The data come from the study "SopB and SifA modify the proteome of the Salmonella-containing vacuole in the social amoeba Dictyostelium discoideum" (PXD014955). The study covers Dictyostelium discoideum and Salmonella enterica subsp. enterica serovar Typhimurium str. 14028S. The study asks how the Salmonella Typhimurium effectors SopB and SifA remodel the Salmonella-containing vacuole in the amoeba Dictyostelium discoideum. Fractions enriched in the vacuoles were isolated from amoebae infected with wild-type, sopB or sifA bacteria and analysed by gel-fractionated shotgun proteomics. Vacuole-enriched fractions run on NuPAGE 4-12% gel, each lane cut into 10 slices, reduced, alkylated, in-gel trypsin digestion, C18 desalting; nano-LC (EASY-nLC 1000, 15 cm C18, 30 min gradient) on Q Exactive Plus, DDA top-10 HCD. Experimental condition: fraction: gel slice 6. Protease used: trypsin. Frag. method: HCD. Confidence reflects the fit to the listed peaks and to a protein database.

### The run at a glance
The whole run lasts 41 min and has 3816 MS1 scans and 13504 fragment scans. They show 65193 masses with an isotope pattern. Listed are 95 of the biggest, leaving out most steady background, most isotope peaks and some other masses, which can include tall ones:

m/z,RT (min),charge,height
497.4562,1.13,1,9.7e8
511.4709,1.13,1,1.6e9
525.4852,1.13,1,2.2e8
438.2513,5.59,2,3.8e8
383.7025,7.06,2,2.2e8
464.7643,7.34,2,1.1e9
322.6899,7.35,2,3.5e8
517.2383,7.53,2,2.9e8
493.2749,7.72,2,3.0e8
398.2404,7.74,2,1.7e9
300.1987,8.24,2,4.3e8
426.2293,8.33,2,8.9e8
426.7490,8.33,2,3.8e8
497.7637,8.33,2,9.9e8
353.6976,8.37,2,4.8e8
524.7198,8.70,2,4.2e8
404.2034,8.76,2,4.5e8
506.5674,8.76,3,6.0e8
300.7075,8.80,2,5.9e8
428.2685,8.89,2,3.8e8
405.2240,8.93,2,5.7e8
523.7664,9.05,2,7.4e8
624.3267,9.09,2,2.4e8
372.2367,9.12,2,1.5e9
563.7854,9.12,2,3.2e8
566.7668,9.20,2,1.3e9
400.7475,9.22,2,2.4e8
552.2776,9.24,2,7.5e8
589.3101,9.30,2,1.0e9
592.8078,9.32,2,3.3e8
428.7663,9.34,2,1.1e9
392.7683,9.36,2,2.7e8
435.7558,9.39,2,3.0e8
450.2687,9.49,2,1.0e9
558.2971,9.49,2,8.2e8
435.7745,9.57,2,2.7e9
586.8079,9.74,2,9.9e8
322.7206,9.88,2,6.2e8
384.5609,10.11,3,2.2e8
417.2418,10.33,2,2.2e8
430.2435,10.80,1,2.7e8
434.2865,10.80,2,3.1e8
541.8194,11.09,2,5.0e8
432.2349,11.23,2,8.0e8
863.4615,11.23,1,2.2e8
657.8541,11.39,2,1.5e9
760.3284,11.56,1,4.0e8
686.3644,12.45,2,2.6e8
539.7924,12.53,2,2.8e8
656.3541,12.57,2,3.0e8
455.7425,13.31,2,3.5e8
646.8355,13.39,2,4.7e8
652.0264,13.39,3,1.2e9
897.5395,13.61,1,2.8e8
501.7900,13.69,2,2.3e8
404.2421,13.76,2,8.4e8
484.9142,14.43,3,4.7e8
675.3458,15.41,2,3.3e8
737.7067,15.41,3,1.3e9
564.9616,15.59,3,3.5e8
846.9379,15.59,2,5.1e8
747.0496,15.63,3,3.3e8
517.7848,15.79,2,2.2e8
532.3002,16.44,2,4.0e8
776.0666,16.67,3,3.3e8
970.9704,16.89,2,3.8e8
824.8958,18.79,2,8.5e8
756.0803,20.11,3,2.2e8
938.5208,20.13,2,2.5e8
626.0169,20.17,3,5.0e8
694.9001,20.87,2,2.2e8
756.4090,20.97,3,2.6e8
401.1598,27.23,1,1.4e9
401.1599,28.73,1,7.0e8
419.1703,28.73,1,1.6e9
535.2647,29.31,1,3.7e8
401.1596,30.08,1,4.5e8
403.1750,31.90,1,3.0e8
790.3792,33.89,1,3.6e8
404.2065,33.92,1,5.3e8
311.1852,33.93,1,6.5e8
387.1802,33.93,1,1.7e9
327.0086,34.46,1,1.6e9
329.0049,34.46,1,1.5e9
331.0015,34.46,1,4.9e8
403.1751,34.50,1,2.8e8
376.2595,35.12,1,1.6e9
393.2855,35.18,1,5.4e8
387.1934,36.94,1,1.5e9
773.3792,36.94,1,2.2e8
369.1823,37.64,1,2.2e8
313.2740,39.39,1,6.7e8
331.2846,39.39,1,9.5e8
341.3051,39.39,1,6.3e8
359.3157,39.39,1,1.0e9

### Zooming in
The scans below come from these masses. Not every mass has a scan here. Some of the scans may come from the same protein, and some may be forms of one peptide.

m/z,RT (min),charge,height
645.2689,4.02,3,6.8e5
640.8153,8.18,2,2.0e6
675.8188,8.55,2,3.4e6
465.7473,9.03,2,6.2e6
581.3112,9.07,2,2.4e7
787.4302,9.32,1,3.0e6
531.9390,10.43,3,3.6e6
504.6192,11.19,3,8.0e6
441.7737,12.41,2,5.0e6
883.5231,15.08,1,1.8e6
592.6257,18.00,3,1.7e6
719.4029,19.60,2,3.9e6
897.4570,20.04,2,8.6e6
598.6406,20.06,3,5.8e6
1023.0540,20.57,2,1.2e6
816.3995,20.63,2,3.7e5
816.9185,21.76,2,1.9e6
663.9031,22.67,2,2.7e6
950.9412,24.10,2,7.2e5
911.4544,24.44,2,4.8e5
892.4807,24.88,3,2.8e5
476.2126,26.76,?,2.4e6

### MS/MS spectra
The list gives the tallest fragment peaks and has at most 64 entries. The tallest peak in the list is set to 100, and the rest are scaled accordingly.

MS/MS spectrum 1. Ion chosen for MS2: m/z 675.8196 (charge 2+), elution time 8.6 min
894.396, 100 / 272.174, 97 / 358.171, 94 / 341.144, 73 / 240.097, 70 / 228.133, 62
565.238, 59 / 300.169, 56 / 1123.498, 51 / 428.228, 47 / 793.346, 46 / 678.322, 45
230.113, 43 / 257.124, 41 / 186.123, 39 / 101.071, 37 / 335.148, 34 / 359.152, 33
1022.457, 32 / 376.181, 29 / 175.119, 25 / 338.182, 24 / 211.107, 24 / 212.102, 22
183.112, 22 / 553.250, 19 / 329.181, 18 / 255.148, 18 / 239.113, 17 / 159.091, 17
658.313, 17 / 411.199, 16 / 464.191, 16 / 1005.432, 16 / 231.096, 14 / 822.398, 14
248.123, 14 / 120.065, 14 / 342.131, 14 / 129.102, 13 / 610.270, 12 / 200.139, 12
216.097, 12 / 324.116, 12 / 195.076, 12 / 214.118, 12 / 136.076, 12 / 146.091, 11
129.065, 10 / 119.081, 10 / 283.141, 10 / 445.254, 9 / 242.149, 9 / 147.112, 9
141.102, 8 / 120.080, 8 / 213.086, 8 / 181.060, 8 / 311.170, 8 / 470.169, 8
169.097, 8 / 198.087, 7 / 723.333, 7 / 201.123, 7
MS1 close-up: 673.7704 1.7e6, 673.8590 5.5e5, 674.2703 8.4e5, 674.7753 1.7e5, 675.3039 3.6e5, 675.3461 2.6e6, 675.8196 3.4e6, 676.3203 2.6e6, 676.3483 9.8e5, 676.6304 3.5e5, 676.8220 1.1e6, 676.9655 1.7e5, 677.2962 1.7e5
Assignment: LNTQTDITEC[+57.0215]R (confident, 99%)
What each peak is: 101.071 immonium Q | 175.119 y1 | 200.139 a2 | 211.107 b2-NH3 | 228.133 b2 | 311.170 b3-H2O | 329.181 b3 | 335.148 y2 | 464.191 y3 | 553.250 y9-H2O²⁺ | 565.238 y4 | 610.270 y10-H2O²⁺ | 678.322 y5 | 793.346 y6 | 894.396 y7 | 1005.432 y8-NH3 | 1022.457 y8 | 1123.498 y9

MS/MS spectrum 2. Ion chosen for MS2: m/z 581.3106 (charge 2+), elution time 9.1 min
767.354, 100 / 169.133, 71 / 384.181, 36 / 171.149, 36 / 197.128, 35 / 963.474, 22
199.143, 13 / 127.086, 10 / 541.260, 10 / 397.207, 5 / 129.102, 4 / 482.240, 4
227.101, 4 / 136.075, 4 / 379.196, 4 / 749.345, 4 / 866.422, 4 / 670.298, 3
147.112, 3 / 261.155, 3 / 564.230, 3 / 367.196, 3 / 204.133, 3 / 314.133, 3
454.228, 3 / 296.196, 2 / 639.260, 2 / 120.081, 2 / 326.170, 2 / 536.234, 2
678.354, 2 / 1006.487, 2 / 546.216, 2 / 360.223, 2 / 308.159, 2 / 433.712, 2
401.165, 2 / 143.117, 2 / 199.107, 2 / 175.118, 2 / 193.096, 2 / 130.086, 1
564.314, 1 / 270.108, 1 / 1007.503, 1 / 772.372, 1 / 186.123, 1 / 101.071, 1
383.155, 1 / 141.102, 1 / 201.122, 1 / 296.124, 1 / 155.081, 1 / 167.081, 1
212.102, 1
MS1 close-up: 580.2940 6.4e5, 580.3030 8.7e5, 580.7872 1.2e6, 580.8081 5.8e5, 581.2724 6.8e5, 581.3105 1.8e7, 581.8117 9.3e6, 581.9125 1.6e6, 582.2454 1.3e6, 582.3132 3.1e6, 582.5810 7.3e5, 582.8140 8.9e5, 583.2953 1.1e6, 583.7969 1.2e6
Assignment: VVPVPESSYGK (confident, 99%)
What each peak is: 129.102 y1-H2O | 130.086 y1-NH3 | 136.075 immonium Y | 147.112 y1 | 169.133 int. VP-CO | 171.149 a2 | 186.123 y2-H2O | 197.128 int. VP | 199.107 int. PE-CO | 199.143 b2 | 204.133 y2 | 227.101 int. PE | 296.124 int. PES-H2O | 296.196 b3 | 308.159 int. VPE-H2O | 314.133 int. PES | 326.170 int. VPE | 367.196 y3 | 384.181 y7²⁺ | 401.165 int. PESS | 433.712 y8²⁺ | 454.228 y4 | 482.240 y9²⁺ | 541.260 y5 | 564.230 int. PESSY | 670.298 y6 | 749.345 y7-H2O | 767.354 y7 | 866.422 y8 | 963.474 y9

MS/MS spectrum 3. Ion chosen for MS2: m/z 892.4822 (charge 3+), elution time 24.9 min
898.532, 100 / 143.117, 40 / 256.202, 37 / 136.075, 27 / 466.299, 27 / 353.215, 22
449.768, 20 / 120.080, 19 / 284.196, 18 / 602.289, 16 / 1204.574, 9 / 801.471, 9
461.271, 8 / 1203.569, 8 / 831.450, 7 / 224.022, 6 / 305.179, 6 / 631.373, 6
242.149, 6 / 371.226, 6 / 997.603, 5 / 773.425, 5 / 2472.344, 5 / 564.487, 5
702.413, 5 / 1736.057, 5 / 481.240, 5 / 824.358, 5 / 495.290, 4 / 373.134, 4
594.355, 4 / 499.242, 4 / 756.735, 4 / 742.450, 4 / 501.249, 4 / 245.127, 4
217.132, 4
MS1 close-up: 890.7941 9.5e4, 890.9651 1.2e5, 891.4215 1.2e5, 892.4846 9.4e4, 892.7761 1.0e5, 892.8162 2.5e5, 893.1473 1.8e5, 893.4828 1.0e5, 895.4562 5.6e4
Assignment: [+57.0215]-IISLFAEENELQYAVPGGLIGVGTK (tentative, 40%)
What each peak is: 120.080 immonium F | 136.075 immonium Y | 143.117 a1 | 242.149 int. LQ | 256.202 a2 | 284.196 b2 | 305.179 y3 | 353.215 b3-H2O | 371.226 b3 | 373.134 int. EEN | 449.768 y10²⁺ | 461.271 y5 | 466.299 b4-H2O | 495.290 int. PGGLIG | 631.373 b5 | 702.413 b6 | 801.471 y9 | 831.450 b7 | 898.532 y10 | 997.603 y11 | 1203.569 b10 | 1204.574 b10 13C

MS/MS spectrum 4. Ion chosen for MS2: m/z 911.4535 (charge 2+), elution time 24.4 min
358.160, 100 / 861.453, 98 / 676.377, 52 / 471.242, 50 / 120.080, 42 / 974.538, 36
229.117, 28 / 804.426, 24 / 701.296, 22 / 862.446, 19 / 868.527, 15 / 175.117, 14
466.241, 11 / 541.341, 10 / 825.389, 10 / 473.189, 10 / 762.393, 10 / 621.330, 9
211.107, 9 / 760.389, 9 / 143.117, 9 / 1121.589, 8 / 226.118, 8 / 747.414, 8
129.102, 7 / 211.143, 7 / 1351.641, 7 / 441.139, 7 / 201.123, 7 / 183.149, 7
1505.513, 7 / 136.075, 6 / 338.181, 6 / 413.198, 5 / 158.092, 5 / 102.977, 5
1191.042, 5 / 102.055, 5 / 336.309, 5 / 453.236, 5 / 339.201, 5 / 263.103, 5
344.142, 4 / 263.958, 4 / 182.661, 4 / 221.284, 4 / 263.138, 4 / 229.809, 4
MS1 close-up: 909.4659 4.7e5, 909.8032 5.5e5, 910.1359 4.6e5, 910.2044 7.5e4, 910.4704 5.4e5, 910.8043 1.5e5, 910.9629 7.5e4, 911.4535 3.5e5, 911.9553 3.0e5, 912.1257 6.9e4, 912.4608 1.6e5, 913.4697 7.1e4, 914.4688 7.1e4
Assignment: [+27.9949]-TVELDDFLGGAPIQYR (fairly confident, 90%)
What each peak is: 102.055 a1 | 120.080 immonium F | 136.075 immonium Y | 158.092 y1-NH3 | 175.117 y1 | 183.149 int. PI-CO | 201.123 a2 | 211.107 b2-H2O | 211.143 int. PI | 226.118 int. GAP | 229.117 b2 | 263.103 int. DF | 338.181 y2 | 339.201 int. PIQ | 344.142 int. LDD | 358.160 b3 | 453.236 b4-H2O | 466.241 y3 | 471.242 b4 | 473.189 int. ELDD | 676.377 y5 | 701.296 b6 | 747.414 y6 | 804.426 y7 | 861.453 y8 | 974.538 y9 | 1121.589 y10 | 1351.641 y12

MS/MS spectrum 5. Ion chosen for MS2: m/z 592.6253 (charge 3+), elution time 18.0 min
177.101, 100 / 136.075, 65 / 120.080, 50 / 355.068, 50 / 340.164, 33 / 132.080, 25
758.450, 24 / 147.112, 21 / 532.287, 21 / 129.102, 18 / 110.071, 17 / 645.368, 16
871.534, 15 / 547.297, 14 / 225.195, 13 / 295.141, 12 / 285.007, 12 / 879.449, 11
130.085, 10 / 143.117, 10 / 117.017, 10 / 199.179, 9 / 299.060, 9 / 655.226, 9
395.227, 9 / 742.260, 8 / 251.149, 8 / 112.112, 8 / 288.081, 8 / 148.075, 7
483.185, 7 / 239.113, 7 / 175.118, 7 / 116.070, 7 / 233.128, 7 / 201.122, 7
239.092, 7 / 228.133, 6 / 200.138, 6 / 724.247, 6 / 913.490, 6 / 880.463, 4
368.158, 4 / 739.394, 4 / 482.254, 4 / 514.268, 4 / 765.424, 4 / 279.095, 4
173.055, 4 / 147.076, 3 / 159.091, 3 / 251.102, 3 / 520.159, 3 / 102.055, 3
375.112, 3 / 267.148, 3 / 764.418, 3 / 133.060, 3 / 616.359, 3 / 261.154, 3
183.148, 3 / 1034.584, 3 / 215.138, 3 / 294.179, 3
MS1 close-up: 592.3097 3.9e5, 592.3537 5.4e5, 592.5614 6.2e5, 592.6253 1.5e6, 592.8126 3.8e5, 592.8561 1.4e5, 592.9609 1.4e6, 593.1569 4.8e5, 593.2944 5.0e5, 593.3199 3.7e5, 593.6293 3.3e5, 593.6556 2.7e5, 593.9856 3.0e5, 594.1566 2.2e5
Assignment: [+57.0215]-FYDGDSYIILHTFK (leaning, 70%)
What each peak is: 110.071 immonium H | 120.080 immonium F | 129.102 y1-H2O | 130.085 y1-NH3 | 136.075 immonium Y | 147.112 y1 | 173.055 int. DG | 177.101 a1 | 239.113 int. HT | 251.102 int. SY | 251.149 int. LH | 279.095 int. YD | 288.081 int. DGD | 294.179 y2 | 340.164 a2 | 368.158 b2 | 375.112 int. DGDS | 395.227 y3 | 483.185 b3 | 514.268 y4-H2O | 532.287 y4 | 645.368 y5 | 655.226 b5 | 724.247 b6-H2O | 742.260 b6 | 758.450 y6 | 871.534 y7 | 1034.584 y8

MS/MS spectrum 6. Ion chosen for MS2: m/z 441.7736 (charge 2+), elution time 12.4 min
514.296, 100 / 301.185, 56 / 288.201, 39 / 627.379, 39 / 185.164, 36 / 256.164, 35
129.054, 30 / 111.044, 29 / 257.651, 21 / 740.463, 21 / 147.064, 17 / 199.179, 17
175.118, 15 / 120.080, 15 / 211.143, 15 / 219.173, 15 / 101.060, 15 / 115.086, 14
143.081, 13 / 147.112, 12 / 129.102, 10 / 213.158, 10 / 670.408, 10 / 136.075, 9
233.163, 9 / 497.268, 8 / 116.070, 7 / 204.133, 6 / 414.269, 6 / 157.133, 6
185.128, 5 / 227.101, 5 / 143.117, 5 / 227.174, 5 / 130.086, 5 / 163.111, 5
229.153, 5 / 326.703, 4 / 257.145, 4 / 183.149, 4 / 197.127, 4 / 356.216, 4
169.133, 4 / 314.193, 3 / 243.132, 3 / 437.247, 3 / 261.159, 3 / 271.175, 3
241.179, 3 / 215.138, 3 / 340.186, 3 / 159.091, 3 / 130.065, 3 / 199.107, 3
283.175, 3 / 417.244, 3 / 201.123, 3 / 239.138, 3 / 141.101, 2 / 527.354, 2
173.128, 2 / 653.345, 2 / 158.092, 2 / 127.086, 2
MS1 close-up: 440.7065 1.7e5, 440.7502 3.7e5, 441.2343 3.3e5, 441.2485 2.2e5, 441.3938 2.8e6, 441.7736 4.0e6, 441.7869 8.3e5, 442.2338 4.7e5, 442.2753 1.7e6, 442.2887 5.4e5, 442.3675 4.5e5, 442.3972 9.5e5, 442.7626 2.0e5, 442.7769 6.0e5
Assignment: AAILPEIR (confident, 99%)
What each peak is: 115.086 a2 | 143.081 b2 | 157.133 int. AI-CO | 158.092 y1-NH3 | 175.118 y1 | 183.149 int. LP-CO | 185.128 int. AI | 199.107 int. PE-CO | 199.179 int. IL-CO | 211.143 int. LP | 215.138 int. EI-CO | 227.101 int. PE | 227.174 int. IL | 243.132 int. EI | 256.164 b3 | 257.651 y4²⁺ | 271.175 y2-NH3 | 288.201 y2 | 314.193 y5²⁺ | 340.186 int. LPE | 417.244 y3 | 497.268 y4-NH3 | 514.296 y4 | 627.379 y5 | 740.463 y6

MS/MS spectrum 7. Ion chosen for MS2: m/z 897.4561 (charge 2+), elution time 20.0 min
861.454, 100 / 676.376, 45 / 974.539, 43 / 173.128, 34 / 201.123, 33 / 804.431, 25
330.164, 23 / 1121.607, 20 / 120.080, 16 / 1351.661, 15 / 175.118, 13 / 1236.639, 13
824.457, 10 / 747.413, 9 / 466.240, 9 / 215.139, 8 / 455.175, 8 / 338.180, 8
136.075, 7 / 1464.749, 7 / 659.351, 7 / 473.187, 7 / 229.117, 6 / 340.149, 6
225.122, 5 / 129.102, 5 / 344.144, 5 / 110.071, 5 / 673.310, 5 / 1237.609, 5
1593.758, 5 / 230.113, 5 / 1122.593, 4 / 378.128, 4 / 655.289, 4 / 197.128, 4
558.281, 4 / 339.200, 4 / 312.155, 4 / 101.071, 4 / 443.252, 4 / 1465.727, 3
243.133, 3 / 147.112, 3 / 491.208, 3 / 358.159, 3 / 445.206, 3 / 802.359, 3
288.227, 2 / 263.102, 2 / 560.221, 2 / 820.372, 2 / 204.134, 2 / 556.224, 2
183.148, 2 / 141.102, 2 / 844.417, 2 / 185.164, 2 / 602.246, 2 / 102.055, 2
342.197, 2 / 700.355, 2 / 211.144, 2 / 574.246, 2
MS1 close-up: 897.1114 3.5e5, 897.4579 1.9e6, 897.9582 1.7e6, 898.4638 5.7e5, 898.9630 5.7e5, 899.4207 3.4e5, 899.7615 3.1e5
Against scan 4, the neutral mass is about 27.99 Da lighter. Shared peaks include that scan's y3, y5, y6, y7, y8, y9, y10 and y12. Shifted by that mass: scan 4's b2 to 201.123, b3 to 330.164, b4 to 443.252, b6 to 673.310.
Assignment: TVELDDFLGGAPIQYR (confident, 99%)
What each peak is: 101.071 immonium Q | 102.055 immonium E | 120.080 immonium F | 136.075 immonium Y | 173.128 a2 | 175.118 y1 | 183.148 int. PI-CO | 201.123 b2 | 211.144 int. PI | 215.139 int. EL-CO | 225.122 int. EL-H2O | 229.117 int. VE | 243.133 int. EL | 263.102 int. DF | 312.155 b3-H2O | 330.164 b3 | 338.180 y2 | 339.200 int. PIQ | 340.149 int. ELD-H2O | 344.144 int. LDD | 358.159 int. ELD | 378.128 int. DDF | 443.252 b4 | 466.240 y3 | 473.187 int. ELDD | 558.281 b5 | 655.289 b6-H2O | 659.351 y5-NH3 | 673.310 b6 | 676.376 y5 | 747.413 y6 | 802.359 b7-H2O | 804.431 y7 | 820.372 b7 | 861.454 y8 | 974.539 y9 | 1121.607 y10 | 1236.639 y11 | 1351.661 y12 | 1464.749 y13

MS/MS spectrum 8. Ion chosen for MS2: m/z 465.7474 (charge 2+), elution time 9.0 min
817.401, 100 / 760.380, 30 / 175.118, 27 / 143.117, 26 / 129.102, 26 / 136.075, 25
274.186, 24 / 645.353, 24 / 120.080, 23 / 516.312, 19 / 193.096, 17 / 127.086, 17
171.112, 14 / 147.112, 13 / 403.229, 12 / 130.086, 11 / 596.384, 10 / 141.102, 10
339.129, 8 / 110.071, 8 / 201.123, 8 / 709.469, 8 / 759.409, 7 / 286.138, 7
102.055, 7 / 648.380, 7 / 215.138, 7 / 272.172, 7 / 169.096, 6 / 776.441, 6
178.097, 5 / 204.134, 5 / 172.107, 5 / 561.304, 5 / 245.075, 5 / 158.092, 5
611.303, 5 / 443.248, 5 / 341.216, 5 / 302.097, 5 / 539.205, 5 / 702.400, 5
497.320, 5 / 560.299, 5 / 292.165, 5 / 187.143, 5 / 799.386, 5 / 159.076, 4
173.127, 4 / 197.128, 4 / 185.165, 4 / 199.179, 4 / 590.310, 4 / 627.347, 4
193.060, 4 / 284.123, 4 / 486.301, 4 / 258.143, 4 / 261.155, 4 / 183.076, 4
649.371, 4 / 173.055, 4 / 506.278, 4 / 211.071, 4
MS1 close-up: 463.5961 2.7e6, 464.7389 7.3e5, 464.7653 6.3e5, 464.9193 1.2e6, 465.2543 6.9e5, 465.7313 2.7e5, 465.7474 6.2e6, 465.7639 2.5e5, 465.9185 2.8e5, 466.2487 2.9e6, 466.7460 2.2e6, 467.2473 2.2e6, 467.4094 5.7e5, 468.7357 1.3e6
Assignment: IGDEIEVR (confident, 99%)
What each peak is: 102.055 immonium E | 143.117 a2 | 158.092 y1-NH3 | 171.112 b2 | 173.055 int. GD | 175.118 y1 | 245.075 int. DE | 258.143 a3 | 274.186 y2 | 286.138 b3 | 302.097 int. GDE | 403.229 y3 | 516.312 y4 | 627.347 y5-H2O | 645.353 y5 | 760.380 y6 | 799.386 y7-H2O | 817.401 y7

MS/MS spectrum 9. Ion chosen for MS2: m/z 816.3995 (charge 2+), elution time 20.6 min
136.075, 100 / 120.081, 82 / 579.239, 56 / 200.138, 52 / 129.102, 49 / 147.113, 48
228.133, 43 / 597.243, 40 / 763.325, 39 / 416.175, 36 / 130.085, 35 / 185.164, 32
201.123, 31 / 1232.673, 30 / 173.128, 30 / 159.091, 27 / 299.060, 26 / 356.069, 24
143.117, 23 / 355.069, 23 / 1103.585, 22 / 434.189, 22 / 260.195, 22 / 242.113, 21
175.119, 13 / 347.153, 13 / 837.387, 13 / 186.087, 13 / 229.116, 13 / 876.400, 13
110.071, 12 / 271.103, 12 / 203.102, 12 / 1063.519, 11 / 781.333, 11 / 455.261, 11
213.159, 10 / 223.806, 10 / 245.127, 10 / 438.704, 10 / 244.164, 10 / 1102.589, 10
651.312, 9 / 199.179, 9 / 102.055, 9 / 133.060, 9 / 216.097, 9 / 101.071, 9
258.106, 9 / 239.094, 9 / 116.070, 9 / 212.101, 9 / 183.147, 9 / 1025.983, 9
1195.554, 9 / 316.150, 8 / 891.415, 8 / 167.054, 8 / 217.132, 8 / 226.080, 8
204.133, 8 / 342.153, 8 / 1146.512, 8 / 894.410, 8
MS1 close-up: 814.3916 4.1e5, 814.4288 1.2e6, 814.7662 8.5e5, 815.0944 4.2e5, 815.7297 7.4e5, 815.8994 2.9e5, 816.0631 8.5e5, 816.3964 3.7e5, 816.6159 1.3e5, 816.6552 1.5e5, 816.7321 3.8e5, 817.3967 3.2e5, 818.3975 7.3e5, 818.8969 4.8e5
Assignment: no confident match

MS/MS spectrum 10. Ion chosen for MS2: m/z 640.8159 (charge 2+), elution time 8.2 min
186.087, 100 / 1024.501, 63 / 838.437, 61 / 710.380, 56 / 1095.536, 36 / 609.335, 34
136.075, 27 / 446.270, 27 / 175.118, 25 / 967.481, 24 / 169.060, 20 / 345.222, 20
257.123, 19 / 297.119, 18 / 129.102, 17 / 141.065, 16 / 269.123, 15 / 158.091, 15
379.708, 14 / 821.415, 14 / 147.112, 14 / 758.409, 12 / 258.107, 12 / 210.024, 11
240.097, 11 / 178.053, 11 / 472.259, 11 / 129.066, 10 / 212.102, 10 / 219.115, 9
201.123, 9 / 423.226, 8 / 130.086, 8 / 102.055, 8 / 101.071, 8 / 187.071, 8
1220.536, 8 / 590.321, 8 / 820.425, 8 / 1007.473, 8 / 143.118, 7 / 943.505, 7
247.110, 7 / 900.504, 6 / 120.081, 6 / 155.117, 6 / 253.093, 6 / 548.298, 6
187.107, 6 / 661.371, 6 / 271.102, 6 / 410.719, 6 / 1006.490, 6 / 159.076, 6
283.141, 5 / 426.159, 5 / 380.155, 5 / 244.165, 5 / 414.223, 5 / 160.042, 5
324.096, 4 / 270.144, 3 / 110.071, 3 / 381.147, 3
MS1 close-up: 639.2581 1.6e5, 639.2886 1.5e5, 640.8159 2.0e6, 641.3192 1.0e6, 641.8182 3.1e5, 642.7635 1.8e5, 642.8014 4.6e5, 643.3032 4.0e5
Assignment: ANAGEQTYTGIR (confident, 99%)
What each peak is: 101.071 immonium Q | 102.055 immonium E | 129.066 int. AG | 136.075 immonium Y | 141.065 int. TG-H2O | 158.091 a2 | 159.076 int. TG | 169.060 b2-NH3 | 175.118 y1 | 186.087 b2 | 187.071 int. GE | 240.097 b3-NH3 | 257.123 b3 | 258.107 int. EQ | 297.119 b4-NH3 | 345.222 y3 | 410.719 y7-H2O²⁺ | 426.159 b5-NH3 | 446.270 y4 | 609.335 y5 | 710.380 y6 | 820.425 y7-H2O | 821.415 y7-NH3 | 838.437 y7 | 967.481 y8 | 1006.490 y9-H2O | 1007.473 y9-NH3 | 1024.501 y9 | 1095.536 y10

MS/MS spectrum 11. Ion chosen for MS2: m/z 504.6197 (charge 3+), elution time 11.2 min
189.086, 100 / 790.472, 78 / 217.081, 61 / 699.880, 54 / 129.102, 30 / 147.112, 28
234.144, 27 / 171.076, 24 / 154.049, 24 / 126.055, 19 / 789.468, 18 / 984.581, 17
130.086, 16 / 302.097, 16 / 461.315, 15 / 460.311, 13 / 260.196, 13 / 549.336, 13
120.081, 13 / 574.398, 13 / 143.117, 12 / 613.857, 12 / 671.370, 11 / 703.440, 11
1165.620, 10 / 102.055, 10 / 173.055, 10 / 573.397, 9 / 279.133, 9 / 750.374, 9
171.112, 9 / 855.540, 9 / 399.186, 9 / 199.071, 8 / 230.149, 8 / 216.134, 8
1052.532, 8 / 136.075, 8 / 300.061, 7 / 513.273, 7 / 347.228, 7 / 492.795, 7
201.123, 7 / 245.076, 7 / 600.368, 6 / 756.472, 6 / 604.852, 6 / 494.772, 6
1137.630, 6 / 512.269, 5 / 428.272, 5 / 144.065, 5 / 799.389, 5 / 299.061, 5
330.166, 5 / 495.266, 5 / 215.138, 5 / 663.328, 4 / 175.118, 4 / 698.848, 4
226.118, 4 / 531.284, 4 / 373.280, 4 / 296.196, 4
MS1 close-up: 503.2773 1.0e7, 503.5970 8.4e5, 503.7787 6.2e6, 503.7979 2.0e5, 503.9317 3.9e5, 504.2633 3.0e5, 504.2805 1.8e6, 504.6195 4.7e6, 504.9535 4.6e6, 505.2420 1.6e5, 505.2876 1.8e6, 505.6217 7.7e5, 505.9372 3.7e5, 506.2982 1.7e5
Compared with scan 8, the neutral mass is about 581.36 Da heavier. Shared peaks include scan 8's b2. Moved by the same mass: that scan's y1 to 756.472 (y7 here), y2 to 855.540 (y8 here), y3 to 984.581 (y9 here).
Assignment: IGDEIEVRPGVISK (confident, 99%)
What each peak is: 102.055 immonium E | 129.102 y1-H2O | 130.086 y1-NH3 | 143.117 a2 | 147.112 y1 | 171.112 b2 | 215.138 y4-NH3²⁺ | 216.134 y2-H2O | 234.144 y2 | 302.097 int. GDE | 347.228 y3 | 428.272 y8²⁺ | 492.795 y9²⁺ | 549.336 y10²⁺ | 600.368 y6 | 604.852 y11-H2O²⁺ | 613.857 y11²⁺ | 671.370 y12²⁺ | 699.880 y13²⁺ | 756.472 y7 | 855.540 y8 | 984.581 y9 | 1137.630 a11 | 1165.620 b11

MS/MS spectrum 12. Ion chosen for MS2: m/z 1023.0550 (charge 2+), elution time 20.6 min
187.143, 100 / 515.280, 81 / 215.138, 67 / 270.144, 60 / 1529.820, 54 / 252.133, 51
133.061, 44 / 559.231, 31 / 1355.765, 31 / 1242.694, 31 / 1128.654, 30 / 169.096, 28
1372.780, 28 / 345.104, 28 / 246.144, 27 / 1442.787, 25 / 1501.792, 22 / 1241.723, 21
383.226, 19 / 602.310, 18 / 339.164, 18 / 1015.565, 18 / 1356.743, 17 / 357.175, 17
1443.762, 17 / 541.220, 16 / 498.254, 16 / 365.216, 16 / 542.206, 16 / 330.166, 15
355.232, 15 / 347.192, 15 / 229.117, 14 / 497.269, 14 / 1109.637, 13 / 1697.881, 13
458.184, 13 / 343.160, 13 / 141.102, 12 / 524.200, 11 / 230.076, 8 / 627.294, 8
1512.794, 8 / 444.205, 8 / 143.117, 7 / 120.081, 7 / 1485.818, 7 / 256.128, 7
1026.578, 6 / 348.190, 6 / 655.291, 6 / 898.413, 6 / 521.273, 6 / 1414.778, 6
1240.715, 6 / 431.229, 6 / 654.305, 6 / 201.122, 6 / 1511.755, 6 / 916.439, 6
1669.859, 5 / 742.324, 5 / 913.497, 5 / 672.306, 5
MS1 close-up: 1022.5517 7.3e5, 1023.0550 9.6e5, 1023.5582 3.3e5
Assignment: unidentified

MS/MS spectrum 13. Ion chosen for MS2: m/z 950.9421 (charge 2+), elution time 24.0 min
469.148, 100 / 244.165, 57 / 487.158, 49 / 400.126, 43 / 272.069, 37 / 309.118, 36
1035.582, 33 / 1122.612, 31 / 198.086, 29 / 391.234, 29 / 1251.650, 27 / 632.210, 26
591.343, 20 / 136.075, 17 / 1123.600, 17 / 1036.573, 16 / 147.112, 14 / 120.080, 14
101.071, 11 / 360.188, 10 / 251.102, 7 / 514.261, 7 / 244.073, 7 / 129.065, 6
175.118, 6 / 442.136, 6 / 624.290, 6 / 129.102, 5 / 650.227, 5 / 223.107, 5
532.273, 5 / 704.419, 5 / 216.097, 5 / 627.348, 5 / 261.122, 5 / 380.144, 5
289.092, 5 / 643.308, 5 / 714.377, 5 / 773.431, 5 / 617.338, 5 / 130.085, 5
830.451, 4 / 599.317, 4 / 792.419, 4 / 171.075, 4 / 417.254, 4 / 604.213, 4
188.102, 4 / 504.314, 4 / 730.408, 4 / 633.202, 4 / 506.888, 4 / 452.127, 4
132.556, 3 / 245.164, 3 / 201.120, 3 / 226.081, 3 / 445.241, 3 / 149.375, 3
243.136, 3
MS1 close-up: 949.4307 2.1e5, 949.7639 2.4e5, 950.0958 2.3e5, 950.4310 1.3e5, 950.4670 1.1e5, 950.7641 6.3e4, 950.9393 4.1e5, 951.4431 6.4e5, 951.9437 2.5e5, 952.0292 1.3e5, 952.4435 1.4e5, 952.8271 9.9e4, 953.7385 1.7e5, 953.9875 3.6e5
Assignment: [-17.0265]-QC[+57.0215]QSYESPSFLSLFPK (confident, 99%)
What each peak is: 101.071 immonium Q | 120.080 immonium F | 129.102 y1-H2O | 130.085 y1-NH3 | 136.075 immonium Y | 147.112 y1 | 188.102 int. QS-CO | 198.086 int. QS-H2O | 201.120 int. LS | 216.097 int. QS | 223.107 int. SY-CO | 244.073 a2 | 244.165 y2 | 251.102 int. SY | 272.069 b2 | 380.144 int. SYE | 391.234 y3 | 400.126 b3 | 445.241 int. PSFL | 469.148 b4-H2O | 487.158 b4 | 504.314 y4 | 532.273 int. PSFLS | 591.343 y5 | 632.210 b5-H2O | 650.227 b5 | 1035.582 y9 | 1122.612 y10 | 1251.650 y11

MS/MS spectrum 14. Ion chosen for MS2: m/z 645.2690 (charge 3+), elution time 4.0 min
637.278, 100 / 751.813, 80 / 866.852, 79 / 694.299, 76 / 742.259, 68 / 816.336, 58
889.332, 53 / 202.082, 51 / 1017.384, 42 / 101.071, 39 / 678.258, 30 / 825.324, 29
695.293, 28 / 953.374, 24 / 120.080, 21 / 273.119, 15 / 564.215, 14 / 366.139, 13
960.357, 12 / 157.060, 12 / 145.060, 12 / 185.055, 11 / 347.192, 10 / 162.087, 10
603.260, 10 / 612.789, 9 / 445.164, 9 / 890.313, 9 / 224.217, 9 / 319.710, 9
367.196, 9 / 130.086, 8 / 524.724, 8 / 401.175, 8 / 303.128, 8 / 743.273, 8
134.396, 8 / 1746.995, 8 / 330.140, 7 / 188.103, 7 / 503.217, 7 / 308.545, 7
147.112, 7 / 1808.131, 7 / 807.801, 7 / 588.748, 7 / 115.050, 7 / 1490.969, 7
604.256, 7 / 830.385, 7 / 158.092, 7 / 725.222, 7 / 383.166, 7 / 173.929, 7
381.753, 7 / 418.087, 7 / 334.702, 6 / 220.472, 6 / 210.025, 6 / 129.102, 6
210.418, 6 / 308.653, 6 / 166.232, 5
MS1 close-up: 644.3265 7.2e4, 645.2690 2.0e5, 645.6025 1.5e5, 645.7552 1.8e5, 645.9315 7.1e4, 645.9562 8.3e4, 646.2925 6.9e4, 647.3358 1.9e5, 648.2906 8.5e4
Assignment: SNTEDNPQC[+57.0215]ERPGC[+57.0215]GGR (confident, 98%)
What each peak is: 101.071 immonium Q | 115.050 int. GG | 158.092 y1-NH3 | 185.055 b2-NH3 | 202.082 b2 | 303.128 b3 | 524.724 y9²⁺ | 588.748 y10²⁺ | 603.260 y6 | 637.278 y11²⁺ | 694.299 y12²⁺ | 751.813 y13²⁺ | 816.336 y14²⁺ | 866.852 y15²⁺

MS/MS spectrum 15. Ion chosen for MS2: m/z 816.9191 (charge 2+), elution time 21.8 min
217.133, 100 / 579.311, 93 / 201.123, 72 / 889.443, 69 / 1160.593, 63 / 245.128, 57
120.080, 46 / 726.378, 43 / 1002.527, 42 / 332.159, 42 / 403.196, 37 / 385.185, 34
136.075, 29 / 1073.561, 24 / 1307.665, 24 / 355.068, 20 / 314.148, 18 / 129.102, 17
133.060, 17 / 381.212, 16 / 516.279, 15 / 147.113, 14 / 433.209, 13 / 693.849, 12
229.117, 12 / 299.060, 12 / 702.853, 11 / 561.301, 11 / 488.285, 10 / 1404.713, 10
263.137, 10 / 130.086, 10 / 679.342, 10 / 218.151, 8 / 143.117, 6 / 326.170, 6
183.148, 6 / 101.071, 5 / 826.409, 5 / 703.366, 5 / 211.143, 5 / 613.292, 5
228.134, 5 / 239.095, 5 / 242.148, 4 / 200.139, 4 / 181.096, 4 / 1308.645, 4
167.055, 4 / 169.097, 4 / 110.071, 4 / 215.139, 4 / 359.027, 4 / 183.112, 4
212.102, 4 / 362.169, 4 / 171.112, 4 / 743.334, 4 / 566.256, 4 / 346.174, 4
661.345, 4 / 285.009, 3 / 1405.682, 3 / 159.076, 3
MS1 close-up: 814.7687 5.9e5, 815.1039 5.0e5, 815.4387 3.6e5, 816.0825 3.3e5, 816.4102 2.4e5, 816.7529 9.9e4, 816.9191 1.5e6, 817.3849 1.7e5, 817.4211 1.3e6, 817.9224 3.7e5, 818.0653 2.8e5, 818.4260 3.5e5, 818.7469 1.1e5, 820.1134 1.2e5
Assignment: DIPFSAIYFPTYAK (confident, 99%)
What each peak is: 120.080 immonium F | 129.102 y1-H2O | 130.086 y1-NH3 | 136.075 immonium Y | 147.113 y1 | 159.076 int. SA | 183.148 int. IP-CO | 200.139 y2-H2O | 201.123 a2 | 211.143 int. IP | 217.133 int. PF-CO | 218.151 y2 | 229.117 b2 | 245.128 int. PF | 314.148 int. PFS-H2O | 326.170 b3 | 332.159 int. PFS | 346.174 int. FPT | 362.169 int. PTY | 381.212 y3 | 403.196 int. PFSA | 433.209 int. PTYA | 516.279 int. PFSAI | 561.301 y5-H2O | 579.311 y5 | 613.292 b6-H2O | 679.342 int. PFSAIY | 693.849 y12-H2O²⁺ | 726.378 y6 | 889.443 y7 | 1002.527 y8 | 1073.561 y9 | 1160.593 y10 | 1307.665 y11 | 1404.713 y12

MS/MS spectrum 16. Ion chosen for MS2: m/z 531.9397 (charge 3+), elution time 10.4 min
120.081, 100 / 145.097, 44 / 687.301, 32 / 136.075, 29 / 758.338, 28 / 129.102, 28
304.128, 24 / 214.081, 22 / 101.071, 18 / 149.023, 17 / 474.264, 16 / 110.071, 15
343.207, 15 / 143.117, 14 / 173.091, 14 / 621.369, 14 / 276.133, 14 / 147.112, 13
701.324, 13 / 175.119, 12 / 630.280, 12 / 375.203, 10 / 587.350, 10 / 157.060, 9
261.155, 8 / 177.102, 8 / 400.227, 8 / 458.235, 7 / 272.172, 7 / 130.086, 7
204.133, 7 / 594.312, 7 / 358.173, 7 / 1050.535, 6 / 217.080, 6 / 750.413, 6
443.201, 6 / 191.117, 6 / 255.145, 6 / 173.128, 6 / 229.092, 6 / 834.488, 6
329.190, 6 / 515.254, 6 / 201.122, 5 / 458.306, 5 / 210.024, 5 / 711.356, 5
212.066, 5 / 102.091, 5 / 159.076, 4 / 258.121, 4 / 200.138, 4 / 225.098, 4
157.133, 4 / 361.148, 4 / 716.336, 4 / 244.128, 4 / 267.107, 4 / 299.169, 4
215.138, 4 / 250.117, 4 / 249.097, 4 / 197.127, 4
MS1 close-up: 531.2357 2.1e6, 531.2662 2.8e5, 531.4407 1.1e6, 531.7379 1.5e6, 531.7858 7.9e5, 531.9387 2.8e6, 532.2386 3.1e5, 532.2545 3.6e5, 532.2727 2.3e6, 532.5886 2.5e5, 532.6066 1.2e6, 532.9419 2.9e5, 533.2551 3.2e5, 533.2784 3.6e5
Assignment: TAFSHATQYLVNNK (confident, 99%)
What each peak is: 101.071 immonium Q | 110.071 immonium H | 120.081 immonium F | 129.102 y1-H2O | 130.086 y1-NH3 | 136.075 immonium Y | 145.097 a2 | 147.112 y1 | 173.091 b2 | 225.098 int. SH | 229.092 int. NN | 244.128 y2-NH3 | 261.155 y2 | 358.173 y3-NH3 | 443.201 int. AFSH | 474.264 y4 | 587.350 y5 | 594.312 y10²⁺ | 711.356 y12²⁺ | 716.336 b7 | 750.413 y6

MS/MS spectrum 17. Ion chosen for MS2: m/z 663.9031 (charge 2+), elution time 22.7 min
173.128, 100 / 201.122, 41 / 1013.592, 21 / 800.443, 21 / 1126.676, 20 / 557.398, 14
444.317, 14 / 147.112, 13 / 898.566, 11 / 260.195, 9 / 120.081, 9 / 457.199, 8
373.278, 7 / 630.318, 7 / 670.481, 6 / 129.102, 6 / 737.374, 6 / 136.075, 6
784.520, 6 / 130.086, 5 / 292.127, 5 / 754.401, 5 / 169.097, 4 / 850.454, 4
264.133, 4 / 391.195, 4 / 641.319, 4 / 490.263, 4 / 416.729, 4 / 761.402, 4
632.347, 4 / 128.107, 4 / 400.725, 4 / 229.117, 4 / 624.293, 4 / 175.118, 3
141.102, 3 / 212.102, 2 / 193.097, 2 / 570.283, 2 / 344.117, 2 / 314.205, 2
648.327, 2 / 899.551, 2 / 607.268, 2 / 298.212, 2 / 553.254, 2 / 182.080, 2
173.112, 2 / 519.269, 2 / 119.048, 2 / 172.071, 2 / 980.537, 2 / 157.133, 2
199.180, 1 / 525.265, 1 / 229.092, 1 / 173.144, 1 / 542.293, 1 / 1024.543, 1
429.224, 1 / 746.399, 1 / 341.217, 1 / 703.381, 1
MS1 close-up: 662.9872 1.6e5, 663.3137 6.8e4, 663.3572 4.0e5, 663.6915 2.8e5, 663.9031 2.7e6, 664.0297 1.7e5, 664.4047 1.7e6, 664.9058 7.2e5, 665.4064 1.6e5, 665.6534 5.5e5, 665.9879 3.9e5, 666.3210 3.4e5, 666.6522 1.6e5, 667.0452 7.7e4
Assignment: SILDNNILALLK (confident, 99%)
What each peak is: 129.102 y1-H2O | 130.086 y1-NH3 | 147.112 y1 | 173.128 a2 | 201.122 b2 | 229.092 int. NN | 229.117 int. LD | 260.195 y2 | 298.212 int. ILA | 314.205 b3 | 341.217 int. NIL | 344.117 int. DNN | 373.278 y3 | 444.317 y4 | 457.199 int. LDNN | 525.265 b5-H2O | 557.398 y5 | 670.481 y6 | 784.520 y7 | 898.566 y8 | 1013.592 y9 | 1126.676 y10

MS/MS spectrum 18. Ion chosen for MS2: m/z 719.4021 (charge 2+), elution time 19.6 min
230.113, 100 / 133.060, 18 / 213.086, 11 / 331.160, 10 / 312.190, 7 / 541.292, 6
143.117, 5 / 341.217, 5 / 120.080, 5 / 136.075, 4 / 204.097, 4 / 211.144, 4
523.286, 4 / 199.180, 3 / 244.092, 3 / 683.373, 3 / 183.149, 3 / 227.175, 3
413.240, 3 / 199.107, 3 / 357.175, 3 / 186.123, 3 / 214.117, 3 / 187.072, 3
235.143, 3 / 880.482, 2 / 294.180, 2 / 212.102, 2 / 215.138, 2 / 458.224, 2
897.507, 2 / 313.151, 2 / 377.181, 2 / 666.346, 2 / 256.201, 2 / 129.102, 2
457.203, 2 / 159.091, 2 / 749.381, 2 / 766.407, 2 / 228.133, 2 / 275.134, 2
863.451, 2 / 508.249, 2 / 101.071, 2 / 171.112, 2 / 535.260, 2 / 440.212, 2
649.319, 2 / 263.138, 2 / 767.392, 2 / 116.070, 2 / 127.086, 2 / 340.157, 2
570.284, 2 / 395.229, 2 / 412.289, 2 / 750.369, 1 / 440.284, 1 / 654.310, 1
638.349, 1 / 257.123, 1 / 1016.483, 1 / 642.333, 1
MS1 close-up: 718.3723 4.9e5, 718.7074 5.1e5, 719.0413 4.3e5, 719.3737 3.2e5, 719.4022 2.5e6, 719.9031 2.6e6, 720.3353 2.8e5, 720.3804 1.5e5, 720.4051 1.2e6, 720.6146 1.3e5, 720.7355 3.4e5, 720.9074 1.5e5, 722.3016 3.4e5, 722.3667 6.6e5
Assignment: LLNVNELTPLTPN (confident, 99%)
What each peak is: 133.060 y1 | 171.112 int. TP-CO | 183.149 int. PL-CO | 186.123 int. NV-CO | 199.107 int. TP | 199.180 a2 | 211.144 int. PL | 212.102 y2-H2O | 213.086 y2-NH3 | 214.117 int. NV | 215.138 int. LT | 227.175 b2 | 228.133 int. LN | 230.113 y2 | 244.092 int. NE | 294.180 int. LTP-H2O | 312.190 int. LTP | 313.151 y3-H2O | 331.160 y3 | 341.217 b3 | 357.175 int. NEL | 412.289 a4 | 413.240 int. TPLT | 440.284 b4 | 457.203 int. NVNE | 458.224 int. NELT | 523.286 y5-H2O | 541.292 y5 | 666.346 b6-NH3 | 683.373 b6 | 880.482 b8-NH3 | 897.507 b8

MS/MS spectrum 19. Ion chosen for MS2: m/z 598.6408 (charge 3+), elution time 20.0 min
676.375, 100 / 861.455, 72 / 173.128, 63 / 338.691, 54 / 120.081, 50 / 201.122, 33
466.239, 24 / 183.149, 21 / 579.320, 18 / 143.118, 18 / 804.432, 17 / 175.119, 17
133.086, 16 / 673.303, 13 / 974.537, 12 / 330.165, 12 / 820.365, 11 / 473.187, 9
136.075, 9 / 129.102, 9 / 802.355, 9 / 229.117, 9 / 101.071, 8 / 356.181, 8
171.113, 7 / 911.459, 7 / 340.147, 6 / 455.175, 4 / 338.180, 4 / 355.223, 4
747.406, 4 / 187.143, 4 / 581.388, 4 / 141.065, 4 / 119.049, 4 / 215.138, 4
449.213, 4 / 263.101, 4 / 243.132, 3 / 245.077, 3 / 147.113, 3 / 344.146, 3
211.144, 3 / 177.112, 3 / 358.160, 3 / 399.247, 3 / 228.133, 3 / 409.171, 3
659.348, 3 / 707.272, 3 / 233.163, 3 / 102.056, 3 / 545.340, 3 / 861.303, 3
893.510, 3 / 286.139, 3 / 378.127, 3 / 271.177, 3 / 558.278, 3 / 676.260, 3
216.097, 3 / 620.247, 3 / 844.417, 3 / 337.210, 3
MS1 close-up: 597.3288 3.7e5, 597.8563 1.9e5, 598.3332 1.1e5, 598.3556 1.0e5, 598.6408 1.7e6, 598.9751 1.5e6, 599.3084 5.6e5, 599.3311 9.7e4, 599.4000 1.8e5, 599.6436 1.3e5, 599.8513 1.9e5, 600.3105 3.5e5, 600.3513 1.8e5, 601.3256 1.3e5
The same neutral mass as scan 7, in a different charge state and at about the same time. Recurring here: that scan's y1, y2, y3, y5, y6, y7, y8 and y9.
Assignment: TVELDDFLGGAPIQYR (confident, 99%)
What each peak is: 101.071 immonium Q | 102.056 immonium E | 120.081 immonium F | 136.075 immonium Y | 143.118 int. LG-CO | 171.113 int. LG | 173.128 a2 | 175.119 y1 | 183.149 int. PI-CO | 201.122 b2 | 211.144 int. PI | 215.138 int. EL-CO | 228.133 int. LGG | 229.117 int. VE | 243.132 int. EL | 263.101 int. DF | 330.165 b3 | 338.180 y2 | 338.691 y5²⁺ | 340.147 int. ELD-H2O | 344.146 int. LDD | 358.160 int. ELD | 378.127 int. DDF | 449.213 y3-NH3 | 466.239 y3 | 473.187 int. ELDD | 558.278 b5 | 579.320 y4 | 659.348 y5-NH3 | 673.303 b6 | 676.375 y5 | 747.406 y6 | 802.355 b7-H2O | 804.432 y7 | 820.365 b7 | 844.417 y8-NH3 | 861.455 y8 | 974.537 y9

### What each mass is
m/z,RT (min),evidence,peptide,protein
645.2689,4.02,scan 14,SNTEDNPQC[+57.0215]ERPGC[+57.0215]GGR,eif2s3
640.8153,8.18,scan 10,ANAGEQTYTGIR,mcfO
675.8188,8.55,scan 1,LNTQTDITEC[+57.0215]R,Gag (Q55GX8)
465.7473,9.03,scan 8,IGDEIEVR,eif2s3
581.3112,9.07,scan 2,VVPVPESSYGK,sevA
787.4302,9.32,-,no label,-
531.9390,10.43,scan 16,TAFSHATQYLVNNK,sevA
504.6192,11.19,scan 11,IGDEIEVRPGVISK,eif2s3
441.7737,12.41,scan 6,AAILPEIR,Gag (Q55GX8)
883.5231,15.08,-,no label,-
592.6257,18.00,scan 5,[+57.0215]-FYDGDSYIILHTFK (uncertain),"sevA, if the peptide is right"
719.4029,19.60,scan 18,LLNVNELTPLTPN,eif2s3
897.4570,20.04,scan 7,TVELDDFLGGAPIQYR,sevA
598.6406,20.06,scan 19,TVELDDFLGGAPIQYR,sevA
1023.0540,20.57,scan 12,no label,-
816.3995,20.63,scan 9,no label,-
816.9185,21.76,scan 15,DIPFSAIYFPTYAK,mcfO
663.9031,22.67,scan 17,SILDNNILALLK,Gag (Q55GX8)
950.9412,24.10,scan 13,[-17.0265]-QC[+57.0215]QSYESPSFLSLFPK,sevA
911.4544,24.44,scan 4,[+27.9949]-TVELDDFLGGAPIQYR,sevA
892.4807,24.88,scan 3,[+57.0215]-IISLFAEENELQYAVPGGLIGVGTK (only a guess),"eif2s3, if the peptide is right"
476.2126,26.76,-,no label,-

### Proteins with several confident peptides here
- Scans 1, 6 and 17: 3 peptides of Gag (DDB_G0267358, Q55GX8). These scans cover residues 225-236, 251-261 and 319-326 of its 382 residues.
- Scans 2, 4, 7, 13, 16 and 19: 4 peptides of Severin (sevA, P10733). These scans cover residues 55-65, 108-139 and 324-337 of its 362 residues. Scan 5 may belong here too.
- Scans 8, 11, 14 and 18: 4 peptides of Eukaryotic translation initiation factor 2 subunit 3 (eif2s3, Q54XD8). These scans cover residues 16-28, 101-117 and 284-297 of its 460 residues. Scan 3 may belong here too.
- Scans 10 and 15: 2 peptides of Calcium-binding mitochondrial carrier protein (mcfO, Q54RB9). These scans cover residues 599-612 and 658-669 of its 772 residues.